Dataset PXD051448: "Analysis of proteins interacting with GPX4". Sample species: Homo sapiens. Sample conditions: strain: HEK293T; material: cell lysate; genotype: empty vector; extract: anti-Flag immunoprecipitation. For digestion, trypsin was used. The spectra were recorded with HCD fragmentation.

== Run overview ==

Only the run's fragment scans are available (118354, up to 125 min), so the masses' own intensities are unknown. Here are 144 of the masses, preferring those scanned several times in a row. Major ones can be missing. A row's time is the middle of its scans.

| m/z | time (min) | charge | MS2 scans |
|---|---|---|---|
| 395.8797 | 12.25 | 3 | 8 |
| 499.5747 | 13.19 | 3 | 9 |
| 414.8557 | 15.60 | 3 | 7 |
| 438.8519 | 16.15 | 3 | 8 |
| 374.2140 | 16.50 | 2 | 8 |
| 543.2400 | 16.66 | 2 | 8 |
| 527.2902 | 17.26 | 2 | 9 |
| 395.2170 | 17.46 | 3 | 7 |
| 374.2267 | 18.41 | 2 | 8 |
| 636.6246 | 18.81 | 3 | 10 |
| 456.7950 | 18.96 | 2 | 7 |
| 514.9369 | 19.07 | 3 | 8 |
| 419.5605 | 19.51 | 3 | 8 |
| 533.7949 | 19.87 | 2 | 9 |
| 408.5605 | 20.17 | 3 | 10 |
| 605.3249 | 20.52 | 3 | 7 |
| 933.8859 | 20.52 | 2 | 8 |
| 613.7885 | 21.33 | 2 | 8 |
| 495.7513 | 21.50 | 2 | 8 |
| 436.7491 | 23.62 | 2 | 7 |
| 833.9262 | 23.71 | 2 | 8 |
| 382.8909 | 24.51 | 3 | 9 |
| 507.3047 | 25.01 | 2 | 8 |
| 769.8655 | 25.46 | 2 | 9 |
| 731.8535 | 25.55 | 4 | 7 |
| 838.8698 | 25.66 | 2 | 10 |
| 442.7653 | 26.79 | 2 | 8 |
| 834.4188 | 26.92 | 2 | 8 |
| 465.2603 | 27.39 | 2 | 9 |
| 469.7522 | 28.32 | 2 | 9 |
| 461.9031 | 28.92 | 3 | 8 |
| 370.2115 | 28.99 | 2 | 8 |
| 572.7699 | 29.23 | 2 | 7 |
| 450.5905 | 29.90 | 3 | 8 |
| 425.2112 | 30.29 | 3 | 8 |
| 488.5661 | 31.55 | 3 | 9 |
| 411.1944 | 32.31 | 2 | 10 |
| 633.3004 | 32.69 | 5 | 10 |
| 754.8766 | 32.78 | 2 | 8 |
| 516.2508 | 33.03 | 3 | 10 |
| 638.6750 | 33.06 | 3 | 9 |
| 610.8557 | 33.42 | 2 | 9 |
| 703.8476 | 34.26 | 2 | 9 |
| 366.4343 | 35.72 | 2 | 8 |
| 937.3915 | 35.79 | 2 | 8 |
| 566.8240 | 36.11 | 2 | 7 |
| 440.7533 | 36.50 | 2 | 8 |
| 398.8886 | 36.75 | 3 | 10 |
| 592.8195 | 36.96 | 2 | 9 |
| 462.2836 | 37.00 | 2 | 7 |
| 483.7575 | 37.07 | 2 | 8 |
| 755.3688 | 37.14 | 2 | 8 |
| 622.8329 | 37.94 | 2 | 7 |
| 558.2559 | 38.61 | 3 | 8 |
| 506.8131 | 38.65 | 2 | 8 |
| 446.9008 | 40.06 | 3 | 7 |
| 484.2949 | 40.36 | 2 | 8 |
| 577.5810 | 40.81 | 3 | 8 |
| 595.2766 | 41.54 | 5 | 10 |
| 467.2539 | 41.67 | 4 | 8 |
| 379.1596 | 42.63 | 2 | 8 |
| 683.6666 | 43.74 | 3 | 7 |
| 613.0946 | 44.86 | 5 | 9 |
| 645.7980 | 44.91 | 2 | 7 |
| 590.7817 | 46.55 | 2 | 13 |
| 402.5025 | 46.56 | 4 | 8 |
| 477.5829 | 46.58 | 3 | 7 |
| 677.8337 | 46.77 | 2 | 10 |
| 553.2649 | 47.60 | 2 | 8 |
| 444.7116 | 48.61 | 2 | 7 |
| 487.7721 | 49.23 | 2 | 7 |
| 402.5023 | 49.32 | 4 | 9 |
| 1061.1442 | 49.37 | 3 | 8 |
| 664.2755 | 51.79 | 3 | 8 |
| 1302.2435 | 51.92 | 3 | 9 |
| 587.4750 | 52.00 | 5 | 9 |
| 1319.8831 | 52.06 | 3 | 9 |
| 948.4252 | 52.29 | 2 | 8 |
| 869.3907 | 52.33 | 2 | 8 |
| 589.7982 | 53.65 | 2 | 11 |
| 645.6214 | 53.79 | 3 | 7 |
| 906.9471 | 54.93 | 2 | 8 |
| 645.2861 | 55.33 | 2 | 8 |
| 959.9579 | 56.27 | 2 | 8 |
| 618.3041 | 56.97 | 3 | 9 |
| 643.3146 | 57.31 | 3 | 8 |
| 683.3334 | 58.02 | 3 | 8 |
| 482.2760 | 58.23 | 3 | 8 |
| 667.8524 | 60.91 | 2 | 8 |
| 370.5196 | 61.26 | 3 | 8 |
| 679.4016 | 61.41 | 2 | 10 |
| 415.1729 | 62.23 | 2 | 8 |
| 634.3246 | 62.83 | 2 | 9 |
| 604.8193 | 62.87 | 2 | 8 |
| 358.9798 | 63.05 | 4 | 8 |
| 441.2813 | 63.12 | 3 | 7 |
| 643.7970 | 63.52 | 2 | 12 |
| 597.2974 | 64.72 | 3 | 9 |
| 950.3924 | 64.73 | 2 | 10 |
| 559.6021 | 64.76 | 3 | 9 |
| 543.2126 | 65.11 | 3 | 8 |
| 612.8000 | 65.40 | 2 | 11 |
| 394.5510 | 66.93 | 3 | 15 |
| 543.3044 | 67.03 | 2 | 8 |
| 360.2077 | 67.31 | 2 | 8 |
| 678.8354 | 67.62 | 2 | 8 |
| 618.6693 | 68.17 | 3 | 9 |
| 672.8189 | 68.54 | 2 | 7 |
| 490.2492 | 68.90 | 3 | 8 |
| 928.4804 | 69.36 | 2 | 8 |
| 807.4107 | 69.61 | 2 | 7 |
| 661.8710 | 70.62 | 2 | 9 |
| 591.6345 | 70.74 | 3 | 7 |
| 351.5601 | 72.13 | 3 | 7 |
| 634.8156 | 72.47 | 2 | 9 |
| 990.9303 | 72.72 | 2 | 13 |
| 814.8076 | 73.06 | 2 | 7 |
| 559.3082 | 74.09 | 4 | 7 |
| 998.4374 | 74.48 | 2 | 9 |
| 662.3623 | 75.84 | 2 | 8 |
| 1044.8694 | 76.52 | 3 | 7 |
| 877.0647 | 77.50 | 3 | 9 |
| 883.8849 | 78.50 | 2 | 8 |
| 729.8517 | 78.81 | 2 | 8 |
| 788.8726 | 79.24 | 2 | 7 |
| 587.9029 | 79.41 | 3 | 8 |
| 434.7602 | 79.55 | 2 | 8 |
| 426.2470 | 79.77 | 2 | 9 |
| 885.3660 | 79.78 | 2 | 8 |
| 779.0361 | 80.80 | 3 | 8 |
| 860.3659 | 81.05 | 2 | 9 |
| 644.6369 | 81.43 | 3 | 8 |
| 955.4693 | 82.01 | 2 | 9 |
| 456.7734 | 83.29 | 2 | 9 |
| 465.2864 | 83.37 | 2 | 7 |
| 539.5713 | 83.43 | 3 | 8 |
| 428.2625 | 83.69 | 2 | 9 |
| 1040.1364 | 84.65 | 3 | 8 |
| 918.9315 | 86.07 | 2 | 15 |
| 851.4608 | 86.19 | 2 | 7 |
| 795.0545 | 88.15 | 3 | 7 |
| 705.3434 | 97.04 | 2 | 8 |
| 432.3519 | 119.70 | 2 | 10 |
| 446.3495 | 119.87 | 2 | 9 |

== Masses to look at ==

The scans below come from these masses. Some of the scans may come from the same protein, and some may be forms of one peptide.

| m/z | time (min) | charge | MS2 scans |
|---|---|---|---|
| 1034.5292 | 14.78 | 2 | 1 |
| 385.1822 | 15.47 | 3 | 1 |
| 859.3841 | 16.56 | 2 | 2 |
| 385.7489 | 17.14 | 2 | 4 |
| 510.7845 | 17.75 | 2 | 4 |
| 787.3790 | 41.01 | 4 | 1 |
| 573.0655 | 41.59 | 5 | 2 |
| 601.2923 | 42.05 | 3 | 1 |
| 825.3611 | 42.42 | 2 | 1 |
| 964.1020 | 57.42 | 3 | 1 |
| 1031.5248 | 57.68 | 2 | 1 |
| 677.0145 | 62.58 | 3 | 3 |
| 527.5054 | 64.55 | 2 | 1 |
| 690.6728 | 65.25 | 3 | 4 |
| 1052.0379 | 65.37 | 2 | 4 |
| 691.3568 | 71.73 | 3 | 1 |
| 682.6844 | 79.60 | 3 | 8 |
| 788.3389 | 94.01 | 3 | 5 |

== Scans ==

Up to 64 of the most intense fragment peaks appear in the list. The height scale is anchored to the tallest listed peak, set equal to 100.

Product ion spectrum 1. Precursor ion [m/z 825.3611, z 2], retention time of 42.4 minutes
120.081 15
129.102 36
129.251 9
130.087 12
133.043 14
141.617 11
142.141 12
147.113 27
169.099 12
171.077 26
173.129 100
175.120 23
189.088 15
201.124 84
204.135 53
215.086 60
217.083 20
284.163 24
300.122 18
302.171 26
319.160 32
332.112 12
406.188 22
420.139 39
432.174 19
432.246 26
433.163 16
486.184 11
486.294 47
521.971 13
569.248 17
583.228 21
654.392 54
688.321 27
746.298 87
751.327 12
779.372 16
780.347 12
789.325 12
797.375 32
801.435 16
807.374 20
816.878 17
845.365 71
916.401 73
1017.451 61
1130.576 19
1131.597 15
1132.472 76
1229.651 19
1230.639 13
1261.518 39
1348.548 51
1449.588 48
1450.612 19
Sequences that fit: {"SLTSEDS[Formyl]AVYYC[Carbamidomethyl]AR": "85%", "none of these": "15%"}
Fragment ions: 175.12 -> y1; 406.19 -> y3; 569.25 -> y4; 1017.45 -> y8; 1132.47 -> y9; 1261.52 -> y10; 1348.55 -> y11; 1449.59 -> y12; 201.12 -> b2; 302.17 -> b3; 284.16 -> b3-H2O; 173.13 -> a2; 332.11 -> internal SED; 133.04 -> imm. C(cam)

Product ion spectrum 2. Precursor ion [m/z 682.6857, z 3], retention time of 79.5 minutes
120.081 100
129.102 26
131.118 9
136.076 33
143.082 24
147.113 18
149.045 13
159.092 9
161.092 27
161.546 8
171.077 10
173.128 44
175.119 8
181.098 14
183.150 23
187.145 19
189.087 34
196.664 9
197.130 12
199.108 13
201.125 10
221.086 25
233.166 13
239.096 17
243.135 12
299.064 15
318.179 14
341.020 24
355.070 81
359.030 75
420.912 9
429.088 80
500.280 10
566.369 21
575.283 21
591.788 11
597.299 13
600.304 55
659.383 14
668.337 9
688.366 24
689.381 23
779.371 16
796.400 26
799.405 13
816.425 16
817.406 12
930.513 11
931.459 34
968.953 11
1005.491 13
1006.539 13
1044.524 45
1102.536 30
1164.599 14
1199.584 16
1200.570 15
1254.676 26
Sequences that fit: {"STPTLTVFPPSTEELQGNK": "98%"}
Fragment ions: 147.11 -> y1; 318.18 -> y3; 688.37 -> y6; 817.41 -> y7; 1005.49 -> y9; 1102.54 -> y10; 1199.58 -> y11; 600.30 -> y11^2; 189.09 -> b2; 500.28 -> b5; 129.10 -> y1-H2O; 799.41 -> y7-H2O; 591.79 -> y11-NH3^2; 171.08 -> b2-H2O; 161.09 -> a2; 659.38 -> internal PTLTVF; 120.08 -> imm. F

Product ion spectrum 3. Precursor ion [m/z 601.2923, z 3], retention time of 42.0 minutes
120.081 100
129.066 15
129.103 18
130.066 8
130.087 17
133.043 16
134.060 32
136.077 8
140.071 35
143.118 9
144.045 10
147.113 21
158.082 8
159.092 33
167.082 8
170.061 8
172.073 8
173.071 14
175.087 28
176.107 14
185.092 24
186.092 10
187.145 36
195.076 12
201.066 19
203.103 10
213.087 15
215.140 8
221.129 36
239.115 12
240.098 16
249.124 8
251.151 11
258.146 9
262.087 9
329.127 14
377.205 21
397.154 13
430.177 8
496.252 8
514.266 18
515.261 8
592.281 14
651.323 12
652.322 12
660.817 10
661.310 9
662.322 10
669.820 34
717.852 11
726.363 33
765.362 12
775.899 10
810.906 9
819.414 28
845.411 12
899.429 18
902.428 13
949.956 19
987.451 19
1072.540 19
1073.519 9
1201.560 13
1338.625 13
Sequences that fit: {"WLFETQPMESLYEK picked at isotope +1": "35%", "none of these": "65%"}
Fragment ions: 147.11 -> y1; 899.43 -> y7; 902.43 -> b7; 129.10 -> y1-H2O; 130.09 -> y1-NH3; 258.15 -> y2-H2O; 130.07 -> y2-NH3^2; 120.08 -> imm. F; 136.08 -> imm. Y; 159.09 -> imm. W

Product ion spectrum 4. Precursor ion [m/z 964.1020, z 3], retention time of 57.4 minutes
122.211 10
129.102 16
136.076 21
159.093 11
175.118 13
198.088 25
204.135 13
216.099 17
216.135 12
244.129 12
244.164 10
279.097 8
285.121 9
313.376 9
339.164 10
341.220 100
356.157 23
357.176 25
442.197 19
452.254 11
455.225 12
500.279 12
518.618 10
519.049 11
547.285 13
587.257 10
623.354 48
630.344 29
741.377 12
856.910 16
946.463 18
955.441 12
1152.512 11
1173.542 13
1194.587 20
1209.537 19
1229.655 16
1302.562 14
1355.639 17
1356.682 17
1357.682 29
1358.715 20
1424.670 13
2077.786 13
Sequences that fit: {"ASQSVDYDGDSYMNWYQQKPGQPPK picked at isotope +1": "35%", "ASQSVDYDGDSYMNWYQ[Deamidated]QKPGQPPK": "10%", "ASQSVDYDGDSYMNWYQQ[Deamidated]KPGQPPK": "5%", "ASQSVDYDGDSYMN[Deamidated]WYQQKPGQPPK": "5%", "none of these": "45%"}
Fragment ions (top candidate): 244.16 -> y2; 341.22 -> y3; 623.35 -> y6; 1356.68 -> y11; 129.10 -> y1-H2O; 452.25 -> y4-NH3; 356.16 -> b4-H2O; 455.23 -> b5-H2O; 136.08 -> imm. Y; 159.09 -> imm. W; 1357.68 -> y11 13C

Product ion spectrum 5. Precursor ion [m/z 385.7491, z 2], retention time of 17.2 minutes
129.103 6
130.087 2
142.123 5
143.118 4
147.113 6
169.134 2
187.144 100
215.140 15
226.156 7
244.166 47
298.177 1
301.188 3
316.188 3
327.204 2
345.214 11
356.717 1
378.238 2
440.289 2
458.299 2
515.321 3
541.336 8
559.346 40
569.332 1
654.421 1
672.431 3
Sequences that fit: not identified

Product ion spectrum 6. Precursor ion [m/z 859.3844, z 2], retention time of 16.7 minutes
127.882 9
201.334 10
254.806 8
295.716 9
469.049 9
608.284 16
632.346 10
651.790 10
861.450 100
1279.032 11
Sequences that fit: {"QSHQEC[Carbamidomethyl]STQQTQQK": "25%", "none of these": "75%"}
Fragment ions: 632.35 -> y5; 861.45 -> y7

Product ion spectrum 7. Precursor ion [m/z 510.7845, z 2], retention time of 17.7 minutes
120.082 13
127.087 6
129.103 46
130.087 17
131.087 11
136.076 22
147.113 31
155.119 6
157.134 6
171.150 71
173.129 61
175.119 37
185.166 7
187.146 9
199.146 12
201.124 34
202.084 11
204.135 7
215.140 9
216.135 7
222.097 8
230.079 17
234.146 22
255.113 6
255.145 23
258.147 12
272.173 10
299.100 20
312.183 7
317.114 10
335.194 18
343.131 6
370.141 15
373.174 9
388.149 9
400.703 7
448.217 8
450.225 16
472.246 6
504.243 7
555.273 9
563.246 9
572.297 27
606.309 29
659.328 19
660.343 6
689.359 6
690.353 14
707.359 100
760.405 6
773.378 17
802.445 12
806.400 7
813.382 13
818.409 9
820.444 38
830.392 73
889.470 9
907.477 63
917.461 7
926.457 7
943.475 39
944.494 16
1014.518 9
Sequences that fit: {"ISITRDTSK": "90%"}
Fragment ions: 147.11 -> y1; 234.15 -> y2; 335.19 -> y3; 450.23 -> y4; 606.31 -> y5; 707.36 -> y6; 820.44 -> y7; 907.48 -> y8; 201.12 -> b2; 129.10 -> y1-H2O; 130.09 -> y1-NH3; 216.14 -> y2-H2O; 689.36 -> y6-H2O; 690.35 -> y6-NH3; 802.45 -> y7-H2O; 889.47 -> y8-H2O; 173.13 -> a2
Probable co-eluting peptide: VVDNSALGNSPYHR (3+), giving 175.12 -> y1; 199.15 -> b2; 572.30 -> y4; 659.33 -> y5; 830.39 -> y7; 943.48 -> y8; 1014.52 -> y9

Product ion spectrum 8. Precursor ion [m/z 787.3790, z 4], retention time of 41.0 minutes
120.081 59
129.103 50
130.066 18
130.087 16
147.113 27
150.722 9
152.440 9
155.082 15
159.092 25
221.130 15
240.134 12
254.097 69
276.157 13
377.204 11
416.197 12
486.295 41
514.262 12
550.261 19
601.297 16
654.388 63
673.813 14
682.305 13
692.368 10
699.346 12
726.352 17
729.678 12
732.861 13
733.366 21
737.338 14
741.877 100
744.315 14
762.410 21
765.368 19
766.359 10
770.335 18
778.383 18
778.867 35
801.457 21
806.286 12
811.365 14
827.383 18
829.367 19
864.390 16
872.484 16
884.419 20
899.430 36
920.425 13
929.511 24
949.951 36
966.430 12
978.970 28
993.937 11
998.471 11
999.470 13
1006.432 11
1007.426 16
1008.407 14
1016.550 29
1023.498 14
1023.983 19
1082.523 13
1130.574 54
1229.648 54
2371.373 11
Sequences that fit: {"KEKWQQGN[Deamidated]TFTC[Carbamidomethyl]SVLHEGLHNHHTEK": "45%", "KEKWQQ[Deamidated]GNTFTC[Carbamidomethyl]SVLHEGLHNHHTEK": "15%", "KEKWQ[Deamidated]QGNTFTC[Carbamidomethyl]SVLHEGLHNHHTEK": "15%", "KEKWQQGNTFTC[Carbamidomethyl]SVLHEGLHNHHTEK picked at isotope +1": "10%"}
Either deamidation, or the instrument picked a heavier isotope.
Fragment ions (top candidate): 147.11 -> y1; 276.16 -> y2; 377.20 -> y3; 514.26 -> y4; 765.37 -> y6; 601.30 -> y10^2; 726.35 -> y12^2; 899.43 -> y15^2; 949.95 -> y16^2; 1023.50 -> y17^2; 129.10 -> y1-H2O; 130.09 -> y1-NH3; 130.07 -> y2-NH3^2; 884.42 -> y7-H2O; 998.47 -> y8-NH3; 240.13 -> b2-H2O; 120.08 -> imm. F; 159.09 -> imm. W; 999.47 -> y8-NH3 13C

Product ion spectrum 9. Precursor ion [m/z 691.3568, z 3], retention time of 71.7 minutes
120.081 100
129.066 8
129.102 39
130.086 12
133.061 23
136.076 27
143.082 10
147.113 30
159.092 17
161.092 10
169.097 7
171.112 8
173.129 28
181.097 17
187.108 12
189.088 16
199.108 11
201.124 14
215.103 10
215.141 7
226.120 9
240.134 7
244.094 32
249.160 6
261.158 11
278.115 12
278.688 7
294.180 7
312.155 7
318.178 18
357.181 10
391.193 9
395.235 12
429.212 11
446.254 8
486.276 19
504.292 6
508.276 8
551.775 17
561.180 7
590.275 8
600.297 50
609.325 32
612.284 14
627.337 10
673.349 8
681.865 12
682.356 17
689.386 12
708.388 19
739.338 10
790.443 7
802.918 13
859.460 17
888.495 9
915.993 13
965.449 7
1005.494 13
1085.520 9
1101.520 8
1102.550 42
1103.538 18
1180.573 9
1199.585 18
Against scan 2, the neutral mass is about 26.01 Da heavier. Recurring here: scan 2's y1, y3, y9, y10, y11 and y11^2. Moved by the same mass: that scan's b2 to 215.10.
Sequences that fit: {"[Delta:H(2)C(2)]-STPTLTVFPPSTEELQGNK": "75%", "none of these": "25%"}
Fragment ions: 147.11 -> y1; 261.16 -> y2; 318.18 -> y3; 1005.49 -> y9; 1102.55 -> y10; 551.78 -> y10^2; 1199.59 -> y11; 600.30 -> y11^2; 215.10 -> b2; 312.16 -> b3; 627.34 -> b6; 129.10 -> y1-H2O; 130.09 -> y1-NH3; 429.21 -> y4-NH3; 1085.52 -> y10-NH3; 508.28 -> b5-H2O; 609.33 -> b6-H2O; 708.39 -> b7-H2O; 187.11 -> a2; 161.09 -> internal ST-CO; 171.11 -> internal TP-CO; 173.13 -> internal TV-CO; 181.10 -> internal TP-H2O; 189.09 -> internal ST; 199.11 -> internal TP; 201.12 -> internal TV; 215.14 -> internal TL; 120.08 -> imm. F

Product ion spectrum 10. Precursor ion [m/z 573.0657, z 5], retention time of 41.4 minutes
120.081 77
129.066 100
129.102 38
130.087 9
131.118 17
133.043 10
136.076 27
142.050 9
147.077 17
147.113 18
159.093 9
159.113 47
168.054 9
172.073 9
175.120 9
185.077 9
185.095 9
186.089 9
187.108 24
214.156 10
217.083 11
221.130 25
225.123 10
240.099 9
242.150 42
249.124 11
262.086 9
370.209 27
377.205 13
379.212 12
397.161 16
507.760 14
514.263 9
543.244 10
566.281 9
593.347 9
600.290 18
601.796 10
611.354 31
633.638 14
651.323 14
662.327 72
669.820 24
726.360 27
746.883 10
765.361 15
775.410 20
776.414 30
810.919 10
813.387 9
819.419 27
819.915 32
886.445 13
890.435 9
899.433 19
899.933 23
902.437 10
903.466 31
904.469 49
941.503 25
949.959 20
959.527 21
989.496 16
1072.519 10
Sequences that fit: {"TWQQGNTFTC[Carbamidomethyl]SVLHEGLHNHHTEK": "90%"}
Fragment ions: 147.11 -> y1; 377.21 -> y3; 514.26 -> y4; 651.32 -> y5; 765.36 -> y6; 902.44 -> y7; 1072.52 -> y9; 669.82 -> y11^2; 726.36 -> y12^2; 819.42 -> y14^2; 899.43 -> y15^2; 949.96 -> y16^2; 633.64 -> y16^3; 129.10 -> y1-H2O; 130.09 -> y1-NH3; 249.12 -> y4-NH3^2; 890.44 -> y15-H2O^2; 120.08 -> imm. F; 133.04 -> imm. C(cam); 159.09 -> imm. W; 819.92 -> y14^2 13C; 899.93 -> y15^2 13C

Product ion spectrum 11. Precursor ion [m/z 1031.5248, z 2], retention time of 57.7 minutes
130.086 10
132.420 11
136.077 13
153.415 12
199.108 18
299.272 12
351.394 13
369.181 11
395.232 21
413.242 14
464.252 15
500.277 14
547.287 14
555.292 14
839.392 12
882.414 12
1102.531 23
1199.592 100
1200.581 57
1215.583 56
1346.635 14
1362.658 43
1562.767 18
Sequences that fit: {"STPTLTVFP[Oxidation]PSTEELQGNK": "35%", "none of these": "65%"}
Fragment ions: 1102.53 -> y10; 1215.58 -> y11; 1362.66 -> y12; 1562.77 -> y14; 500.28 -> b5; 130.09 -> y1-NH3; 369.18 -> b4-H2O; 413.24 -> internal TPTL

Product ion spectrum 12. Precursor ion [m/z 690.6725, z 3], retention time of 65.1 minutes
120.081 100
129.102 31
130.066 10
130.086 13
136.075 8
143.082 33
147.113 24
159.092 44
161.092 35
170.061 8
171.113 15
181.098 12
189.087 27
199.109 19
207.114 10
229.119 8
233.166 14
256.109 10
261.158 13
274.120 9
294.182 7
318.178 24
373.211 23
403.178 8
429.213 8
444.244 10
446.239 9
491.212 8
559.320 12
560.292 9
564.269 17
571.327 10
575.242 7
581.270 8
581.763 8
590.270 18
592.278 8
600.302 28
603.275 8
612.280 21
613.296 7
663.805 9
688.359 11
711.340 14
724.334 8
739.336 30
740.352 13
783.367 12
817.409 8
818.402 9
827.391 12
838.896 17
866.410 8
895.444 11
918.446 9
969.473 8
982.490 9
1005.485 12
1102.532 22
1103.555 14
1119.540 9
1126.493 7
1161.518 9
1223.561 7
Sequences that fit: unidentified

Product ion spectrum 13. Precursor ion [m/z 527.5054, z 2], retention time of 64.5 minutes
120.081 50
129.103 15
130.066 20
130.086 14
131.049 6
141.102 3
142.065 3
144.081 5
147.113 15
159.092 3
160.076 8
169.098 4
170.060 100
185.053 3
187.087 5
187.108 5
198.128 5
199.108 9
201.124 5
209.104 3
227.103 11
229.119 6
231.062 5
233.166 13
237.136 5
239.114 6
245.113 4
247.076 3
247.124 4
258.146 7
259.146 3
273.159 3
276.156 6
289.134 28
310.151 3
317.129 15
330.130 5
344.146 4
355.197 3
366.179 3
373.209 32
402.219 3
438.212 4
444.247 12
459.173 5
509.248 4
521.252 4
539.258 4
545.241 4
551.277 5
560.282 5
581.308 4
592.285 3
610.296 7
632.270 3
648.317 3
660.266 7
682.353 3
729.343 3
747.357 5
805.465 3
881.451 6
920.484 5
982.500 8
Sequences that fit: none found

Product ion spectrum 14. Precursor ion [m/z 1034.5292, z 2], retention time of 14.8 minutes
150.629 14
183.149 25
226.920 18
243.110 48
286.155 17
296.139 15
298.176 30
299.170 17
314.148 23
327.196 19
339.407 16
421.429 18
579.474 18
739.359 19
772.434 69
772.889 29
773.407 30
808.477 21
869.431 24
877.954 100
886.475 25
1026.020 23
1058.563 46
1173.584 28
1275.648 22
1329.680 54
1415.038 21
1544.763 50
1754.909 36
Sequences that fit: {"ANGAPISQGVDTANPTKQGNK": "90%"}
Fragment ions: 772.43 -> y7; 886.48 -> y8; 1058.56 -> y10; 1173.58 -> y11; 1329.68 -> y13; 1544.76 -> y15; 772.89 -> y15^2; 1754.91 -> y17; 877.95 -> y17^2; 243.11 -> b3; 314.15 -> b4; 296.14 -> b4-H2O; 1026.02 -> parent-NH3^2; 298.18 -> internal PIS

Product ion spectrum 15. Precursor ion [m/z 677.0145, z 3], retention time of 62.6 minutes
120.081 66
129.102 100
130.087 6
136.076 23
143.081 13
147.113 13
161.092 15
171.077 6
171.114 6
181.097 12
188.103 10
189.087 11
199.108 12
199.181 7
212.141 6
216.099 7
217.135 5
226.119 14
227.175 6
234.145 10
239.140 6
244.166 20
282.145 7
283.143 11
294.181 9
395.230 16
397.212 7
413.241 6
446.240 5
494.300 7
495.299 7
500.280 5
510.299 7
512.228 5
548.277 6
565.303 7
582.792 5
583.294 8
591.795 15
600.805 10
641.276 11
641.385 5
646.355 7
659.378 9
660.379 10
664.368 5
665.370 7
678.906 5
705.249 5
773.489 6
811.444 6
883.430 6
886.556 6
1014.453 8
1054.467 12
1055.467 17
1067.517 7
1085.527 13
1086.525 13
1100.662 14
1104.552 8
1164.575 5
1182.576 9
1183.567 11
Sequences that fit: {"STPTLTVFPPSTEELQGN[Ammonia-loss]K": "20%", "STPTLTVFPPSTEELQ[Ammonia-loss]GNK": "5%", "none of these": "75%"}
Too few site-determining ions to place the modification firmly.
Fragment ions (top candidate): 147.11 -> y1; 1085.53 -> y10; 1182.58 -> y11; 591.80 -> y11^2; 189.09 -> b2; 500.28 -> b5; 129.10 -> y1-H2O; 130.09 -> y1-NH3; 226.12 -> y2-H2O; 283.14 -> y3-H2O; 883.43 -> y8-H2O; 1067.52 -> y10-H2O; 1164.58 -> y11-H2O; 582.79 -> y11-H2O^2; 171.08 -> b2-H2O; 161.09 -> a2; 120.08 -> imm. F; 1086.53 -> y10 13C

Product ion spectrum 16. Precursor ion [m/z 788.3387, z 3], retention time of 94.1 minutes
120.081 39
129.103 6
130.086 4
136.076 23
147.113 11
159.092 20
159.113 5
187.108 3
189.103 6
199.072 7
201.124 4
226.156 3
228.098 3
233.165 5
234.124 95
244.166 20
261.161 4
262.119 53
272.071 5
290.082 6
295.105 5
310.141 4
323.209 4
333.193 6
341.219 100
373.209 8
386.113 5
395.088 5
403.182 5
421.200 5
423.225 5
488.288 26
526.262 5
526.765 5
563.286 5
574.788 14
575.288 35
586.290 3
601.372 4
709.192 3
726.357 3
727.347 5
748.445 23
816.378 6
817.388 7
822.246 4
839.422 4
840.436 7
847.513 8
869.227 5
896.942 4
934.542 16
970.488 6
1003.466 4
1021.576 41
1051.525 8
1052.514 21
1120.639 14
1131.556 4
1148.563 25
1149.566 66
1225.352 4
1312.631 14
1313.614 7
Sequences that fit: {"EC[Carbamidomethyl]NPC[Carbamidomethyl]GC[Trioxidation]TGSEVSSVFIFPPK": "80%", "none of these": "20%"}
Fragment ions: 147.11 -> y1; 244.17 -> y2; 341.22 -> y3; 488.29 -> y4; 601.37 -> y5; 748.45 -> y6; 847.51 -> y7; 934.54 -> y8; 1021.58 -> y9; 1120.64 -> y10; 290.08 -> b2; 869.23 -> b7; 129.10 -> y1-H2O; 130.09 -> y1-NH3; 226.16 -> y2-H2O; 323.21 -> y3-H2O; 272.07 -> b2-H2O; 386.11 -> b3-H2O; 1225.35 -> b11-H2O; 373.21 -> internal VSSV; 403.18 -> internal SEVS; 120.08 -> imm. F

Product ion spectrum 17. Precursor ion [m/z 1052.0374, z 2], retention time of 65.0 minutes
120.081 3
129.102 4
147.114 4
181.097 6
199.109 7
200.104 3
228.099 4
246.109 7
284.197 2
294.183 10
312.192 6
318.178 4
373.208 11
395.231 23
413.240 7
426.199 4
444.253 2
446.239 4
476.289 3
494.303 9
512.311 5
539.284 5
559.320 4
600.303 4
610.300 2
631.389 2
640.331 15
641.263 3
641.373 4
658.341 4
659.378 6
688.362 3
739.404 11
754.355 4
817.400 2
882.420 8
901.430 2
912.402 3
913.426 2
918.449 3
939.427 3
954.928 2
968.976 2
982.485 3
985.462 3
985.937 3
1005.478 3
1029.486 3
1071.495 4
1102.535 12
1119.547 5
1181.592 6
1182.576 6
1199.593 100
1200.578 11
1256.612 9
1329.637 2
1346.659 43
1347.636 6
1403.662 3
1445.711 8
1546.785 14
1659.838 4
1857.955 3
Against scan 2, this peptide measures about 57.02 Da heavier. Shared peaks include that scan's y1, y3, y6, y7, y9, y10, y11 and y11^2. Moved by the same mass: that scan's b2 to 246.11.
Sequences that fit: {"[Carbamidomethyl]-STPTLTVFPPSTEELQGNK": "70%", "none of these": "30%"}
Fragment ions: 147.11 -> y1; 318.18 -> y3; 446.24 -> y4; 559.32 -> y5; 688.36 -> y6; 817.40 -> y7; 918.45 -> y8; 1005.48 -> y9; 1102.54 -> y10; 1199.59 -> y11; 600.30 -> y11^2; 1346.66 -> y12; 1445.71 -> y13; 1546.79 -> y14; 1659.84 -> y15; 1857.96 -> y17; 246.11 -> b2; 658.34 -> b6; 129.10 -> y1-H2O; 901.43 -> y8-NH3; 1181.59 -> y11-H2O; 1182.58 -> y11-NH3; 1329.64 -> y12-NH3; 228.10 -> b2-H2O; 426.20 -> b4-H2O; 539.28 -> b5-H2O; 640.33 -> b6-H2O; 739.40 -> b7-H2O; 181.10 -> internal TP-H2O; 199.11 -> internal TP; 294.18 -> internal PTL-H2O; 312.19 -> internal PTL; 413.24 -> internal TPTL; 512.31 -> internal PTLTV; 659.38 -> internal PTLTVF; 120.08 -> imm. F

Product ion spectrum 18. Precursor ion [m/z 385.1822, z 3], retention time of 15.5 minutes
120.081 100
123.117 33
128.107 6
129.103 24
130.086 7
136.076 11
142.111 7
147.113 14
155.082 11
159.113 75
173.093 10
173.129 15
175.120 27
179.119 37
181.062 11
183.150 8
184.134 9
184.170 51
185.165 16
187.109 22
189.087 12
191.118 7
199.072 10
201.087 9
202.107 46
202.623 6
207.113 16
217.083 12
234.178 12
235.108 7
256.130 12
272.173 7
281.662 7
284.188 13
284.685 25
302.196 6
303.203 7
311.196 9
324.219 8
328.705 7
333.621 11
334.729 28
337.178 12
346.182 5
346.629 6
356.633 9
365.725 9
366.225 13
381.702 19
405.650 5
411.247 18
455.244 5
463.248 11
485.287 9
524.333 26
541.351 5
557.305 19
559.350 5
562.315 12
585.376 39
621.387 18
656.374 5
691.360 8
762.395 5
Sequences that fit: {"EDFAEVC[Carbamidomethyl]KR": "99%"}
Fragment ions: 175.12 -> y1; 463.25 -> y3; 562.32 -> y4; 281.66 -> y4^2; 691.36 -> y5; 346.18 -> y5^2; 762.40 -> y6; 381.70 -> y6^2; 337.18 -> y5-H2O^2; 217.08 -> a2; 120.08 -> imm. F

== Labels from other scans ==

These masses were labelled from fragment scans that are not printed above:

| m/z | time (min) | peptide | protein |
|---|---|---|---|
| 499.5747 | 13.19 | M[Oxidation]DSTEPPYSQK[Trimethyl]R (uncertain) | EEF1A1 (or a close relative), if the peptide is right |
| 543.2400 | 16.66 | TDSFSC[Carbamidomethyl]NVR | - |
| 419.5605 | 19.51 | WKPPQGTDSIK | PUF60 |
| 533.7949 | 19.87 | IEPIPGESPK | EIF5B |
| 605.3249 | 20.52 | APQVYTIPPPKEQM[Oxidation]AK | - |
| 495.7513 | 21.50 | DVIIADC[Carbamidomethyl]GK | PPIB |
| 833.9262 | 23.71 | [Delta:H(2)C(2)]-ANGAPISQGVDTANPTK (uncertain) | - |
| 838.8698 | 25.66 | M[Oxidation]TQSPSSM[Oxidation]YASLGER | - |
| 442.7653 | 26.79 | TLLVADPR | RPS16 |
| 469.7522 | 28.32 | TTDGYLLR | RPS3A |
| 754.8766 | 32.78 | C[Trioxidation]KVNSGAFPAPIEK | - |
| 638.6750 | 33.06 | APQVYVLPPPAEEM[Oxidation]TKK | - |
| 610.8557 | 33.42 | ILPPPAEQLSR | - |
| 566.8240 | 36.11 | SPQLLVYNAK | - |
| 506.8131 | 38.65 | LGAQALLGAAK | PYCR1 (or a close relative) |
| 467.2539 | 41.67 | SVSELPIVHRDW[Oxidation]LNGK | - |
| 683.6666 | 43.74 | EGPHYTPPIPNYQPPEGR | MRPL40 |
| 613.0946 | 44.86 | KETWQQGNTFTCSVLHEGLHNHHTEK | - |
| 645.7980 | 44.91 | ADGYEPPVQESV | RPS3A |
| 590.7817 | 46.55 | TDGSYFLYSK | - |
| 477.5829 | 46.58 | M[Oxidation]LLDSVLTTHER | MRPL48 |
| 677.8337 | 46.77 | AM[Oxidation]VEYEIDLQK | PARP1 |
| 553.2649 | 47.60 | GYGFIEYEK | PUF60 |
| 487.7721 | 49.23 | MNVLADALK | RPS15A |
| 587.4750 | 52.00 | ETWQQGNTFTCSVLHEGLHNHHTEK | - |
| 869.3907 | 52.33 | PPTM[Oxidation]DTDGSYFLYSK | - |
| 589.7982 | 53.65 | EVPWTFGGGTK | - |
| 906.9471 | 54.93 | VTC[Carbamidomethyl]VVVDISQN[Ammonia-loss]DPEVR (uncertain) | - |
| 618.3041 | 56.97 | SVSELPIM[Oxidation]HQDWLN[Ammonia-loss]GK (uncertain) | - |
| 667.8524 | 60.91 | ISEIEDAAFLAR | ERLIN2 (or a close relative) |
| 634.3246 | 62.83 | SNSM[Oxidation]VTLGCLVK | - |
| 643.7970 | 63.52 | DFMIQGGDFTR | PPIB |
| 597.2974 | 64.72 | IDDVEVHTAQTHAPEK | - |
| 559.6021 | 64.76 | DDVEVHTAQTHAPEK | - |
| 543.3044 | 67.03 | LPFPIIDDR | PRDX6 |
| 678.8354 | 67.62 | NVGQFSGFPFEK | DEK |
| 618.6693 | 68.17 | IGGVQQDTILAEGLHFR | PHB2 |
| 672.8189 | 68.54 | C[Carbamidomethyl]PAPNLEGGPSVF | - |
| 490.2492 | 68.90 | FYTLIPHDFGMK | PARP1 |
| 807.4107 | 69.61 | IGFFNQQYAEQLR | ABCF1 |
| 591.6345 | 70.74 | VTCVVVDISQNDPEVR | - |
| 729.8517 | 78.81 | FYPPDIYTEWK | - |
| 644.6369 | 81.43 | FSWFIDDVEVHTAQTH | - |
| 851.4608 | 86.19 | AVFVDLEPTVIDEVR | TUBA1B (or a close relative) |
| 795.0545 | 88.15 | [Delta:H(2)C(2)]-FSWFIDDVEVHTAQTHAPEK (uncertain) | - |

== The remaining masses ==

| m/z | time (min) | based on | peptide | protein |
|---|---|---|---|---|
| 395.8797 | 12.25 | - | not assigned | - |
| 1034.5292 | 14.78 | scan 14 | ANGAPISQGVDTANPTKQGNK | - |
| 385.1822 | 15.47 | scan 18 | EDFAEVC[Carbamidomethyl]KR | MMTAG2 |
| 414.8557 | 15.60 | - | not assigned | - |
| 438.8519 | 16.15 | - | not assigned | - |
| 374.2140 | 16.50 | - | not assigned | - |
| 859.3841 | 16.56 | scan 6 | QSHQEC[Carbamidomethyl]STQQTQQK (only a guess) | XIRP2, if the peptide is right |
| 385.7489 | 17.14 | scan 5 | not assigned | - |
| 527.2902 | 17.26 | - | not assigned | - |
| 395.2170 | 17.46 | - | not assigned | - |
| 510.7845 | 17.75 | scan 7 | ISITRDTSK | - |
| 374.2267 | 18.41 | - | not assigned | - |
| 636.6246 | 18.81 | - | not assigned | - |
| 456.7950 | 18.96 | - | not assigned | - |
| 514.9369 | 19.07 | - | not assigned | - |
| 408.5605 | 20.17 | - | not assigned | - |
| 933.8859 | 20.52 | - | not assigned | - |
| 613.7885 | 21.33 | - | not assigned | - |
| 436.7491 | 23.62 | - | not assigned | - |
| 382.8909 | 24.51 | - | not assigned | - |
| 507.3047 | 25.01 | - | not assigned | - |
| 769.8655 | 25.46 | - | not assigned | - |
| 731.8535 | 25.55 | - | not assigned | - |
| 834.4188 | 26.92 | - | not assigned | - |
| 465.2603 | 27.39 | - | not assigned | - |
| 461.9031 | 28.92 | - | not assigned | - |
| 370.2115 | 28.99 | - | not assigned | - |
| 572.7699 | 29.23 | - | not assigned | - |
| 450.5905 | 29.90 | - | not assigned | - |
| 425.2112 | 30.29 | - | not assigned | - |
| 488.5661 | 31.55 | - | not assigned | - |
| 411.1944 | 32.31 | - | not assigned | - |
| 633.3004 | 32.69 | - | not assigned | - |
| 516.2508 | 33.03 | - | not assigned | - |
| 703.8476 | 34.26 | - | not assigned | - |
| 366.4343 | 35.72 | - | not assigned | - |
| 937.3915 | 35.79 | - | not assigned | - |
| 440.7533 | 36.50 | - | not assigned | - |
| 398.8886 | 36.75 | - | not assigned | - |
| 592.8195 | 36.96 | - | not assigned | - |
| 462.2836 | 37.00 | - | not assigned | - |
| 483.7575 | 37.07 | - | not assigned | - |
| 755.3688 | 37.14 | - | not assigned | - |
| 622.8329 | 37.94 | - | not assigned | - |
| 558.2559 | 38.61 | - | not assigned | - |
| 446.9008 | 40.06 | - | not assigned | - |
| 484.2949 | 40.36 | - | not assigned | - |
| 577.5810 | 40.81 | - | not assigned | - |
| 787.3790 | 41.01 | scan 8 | KEKWQQGN[Deamidated]TFTC[Carbamidomethyl]SVLHEGLHNHHTEK (uncertain) | - |
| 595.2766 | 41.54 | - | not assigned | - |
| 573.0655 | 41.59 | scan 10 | TWQQGNTFTC[Carbamidomethyl]SVLHEGLHNHHTEK | - |
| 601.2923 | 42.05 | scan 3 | WLFETQPMESLYEK picked at isotope +1 (only a guess) | XIRP2, if the peptide is right |
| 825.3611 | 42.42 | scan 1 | SLTSEDS[Formyl]AVYYC[Carbamidomethyl]AR | - |
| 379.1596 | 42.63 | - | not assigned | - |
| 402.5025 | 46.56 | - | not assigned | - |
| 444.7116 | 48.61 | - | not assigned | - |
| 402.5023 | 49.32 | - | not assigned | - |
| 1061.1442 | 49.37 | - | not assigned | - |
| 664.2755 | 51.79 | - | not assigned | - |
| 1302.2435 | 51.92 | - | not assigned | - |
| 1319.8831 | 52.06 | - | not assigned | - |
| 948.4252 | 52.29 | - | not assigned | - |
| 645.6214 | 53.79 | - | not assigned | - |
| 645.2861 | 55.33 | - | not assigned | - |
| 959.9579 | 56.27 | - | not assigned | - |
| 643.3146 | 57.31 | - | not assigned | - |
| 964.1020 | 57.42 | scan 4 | ASQSVDYDGDSYMNWYQQKPGQPPK picked at isotope +1 (only a guess) | - |
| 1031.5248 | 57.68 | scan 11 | STPTLTVFP[Oxidation]PSTEELQGNK (only a guess) | - |
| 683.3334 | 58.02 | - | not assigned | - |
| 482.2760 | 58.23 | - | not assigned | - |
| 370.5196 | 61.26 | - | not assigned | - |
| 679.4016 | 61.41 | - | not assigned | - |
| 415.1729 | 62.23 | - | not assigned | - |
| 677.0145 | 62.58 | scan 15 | STPTLTVFPPSTEELQGN[Ammonia-loss]K (only a guess) | - |
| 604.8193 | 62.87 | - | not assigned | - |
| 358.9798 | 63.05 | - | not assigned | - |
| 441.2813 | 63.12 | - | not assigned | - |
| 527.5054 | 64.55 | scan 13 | not assigned | - |
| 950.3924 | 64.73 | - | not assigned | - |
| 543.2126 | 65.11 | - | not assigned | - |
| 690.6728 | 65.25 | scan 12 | not assigned | - |
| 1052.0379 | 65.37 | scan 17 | [Carbamidomethyl]-STPTLTVFPPSTEELQGNK (uncertain) | - |
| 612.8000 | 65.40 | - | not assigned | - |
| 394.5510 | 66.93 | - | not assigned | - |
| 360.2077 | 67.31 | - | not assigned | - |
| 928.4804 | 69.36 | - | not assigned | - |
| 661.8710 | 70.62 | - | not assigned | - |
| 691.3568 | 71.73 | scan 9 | [Delta:H(2)C(2)]-STPTLTVFPPSTEELQGNK (uncertain) | - |
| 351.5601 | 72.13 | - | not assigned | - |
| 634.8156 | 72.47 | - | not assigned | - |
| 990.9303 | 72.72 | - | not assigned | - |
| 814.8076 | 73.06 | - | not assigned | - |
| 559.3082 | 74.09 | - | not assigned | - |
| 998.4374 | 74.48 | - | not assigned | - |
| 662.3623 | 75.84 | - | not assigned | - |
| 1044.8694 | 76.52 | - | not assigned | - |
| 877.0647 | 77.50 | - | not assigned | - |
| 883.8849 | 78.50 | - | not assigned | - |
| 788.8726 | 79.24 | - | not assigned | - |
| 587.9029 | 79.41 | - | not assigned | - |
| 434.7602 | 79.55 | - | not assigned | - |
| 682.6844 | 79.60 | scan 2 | STPTLTVFPPSTEELQGNK | - |
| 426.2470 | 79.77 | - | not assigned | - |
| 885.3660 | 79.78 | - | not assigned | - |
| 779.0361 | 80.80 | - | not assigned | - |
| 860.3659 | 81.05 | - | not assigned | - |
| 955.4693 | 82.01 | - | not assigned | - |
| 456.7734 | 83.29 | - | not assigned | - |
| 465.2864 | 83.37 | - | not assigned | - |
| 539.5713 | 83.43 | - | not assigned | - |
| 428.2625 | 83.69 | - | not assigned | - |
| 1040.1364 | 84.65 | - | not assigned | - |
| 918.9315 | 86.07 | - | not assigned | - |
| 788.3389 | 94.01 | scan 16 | EC[Carbamidomethyl]NPC[Carbamidomethyl]GC[Trioxidation]TGSEVSSVFIFPPK (uncertain) | - |
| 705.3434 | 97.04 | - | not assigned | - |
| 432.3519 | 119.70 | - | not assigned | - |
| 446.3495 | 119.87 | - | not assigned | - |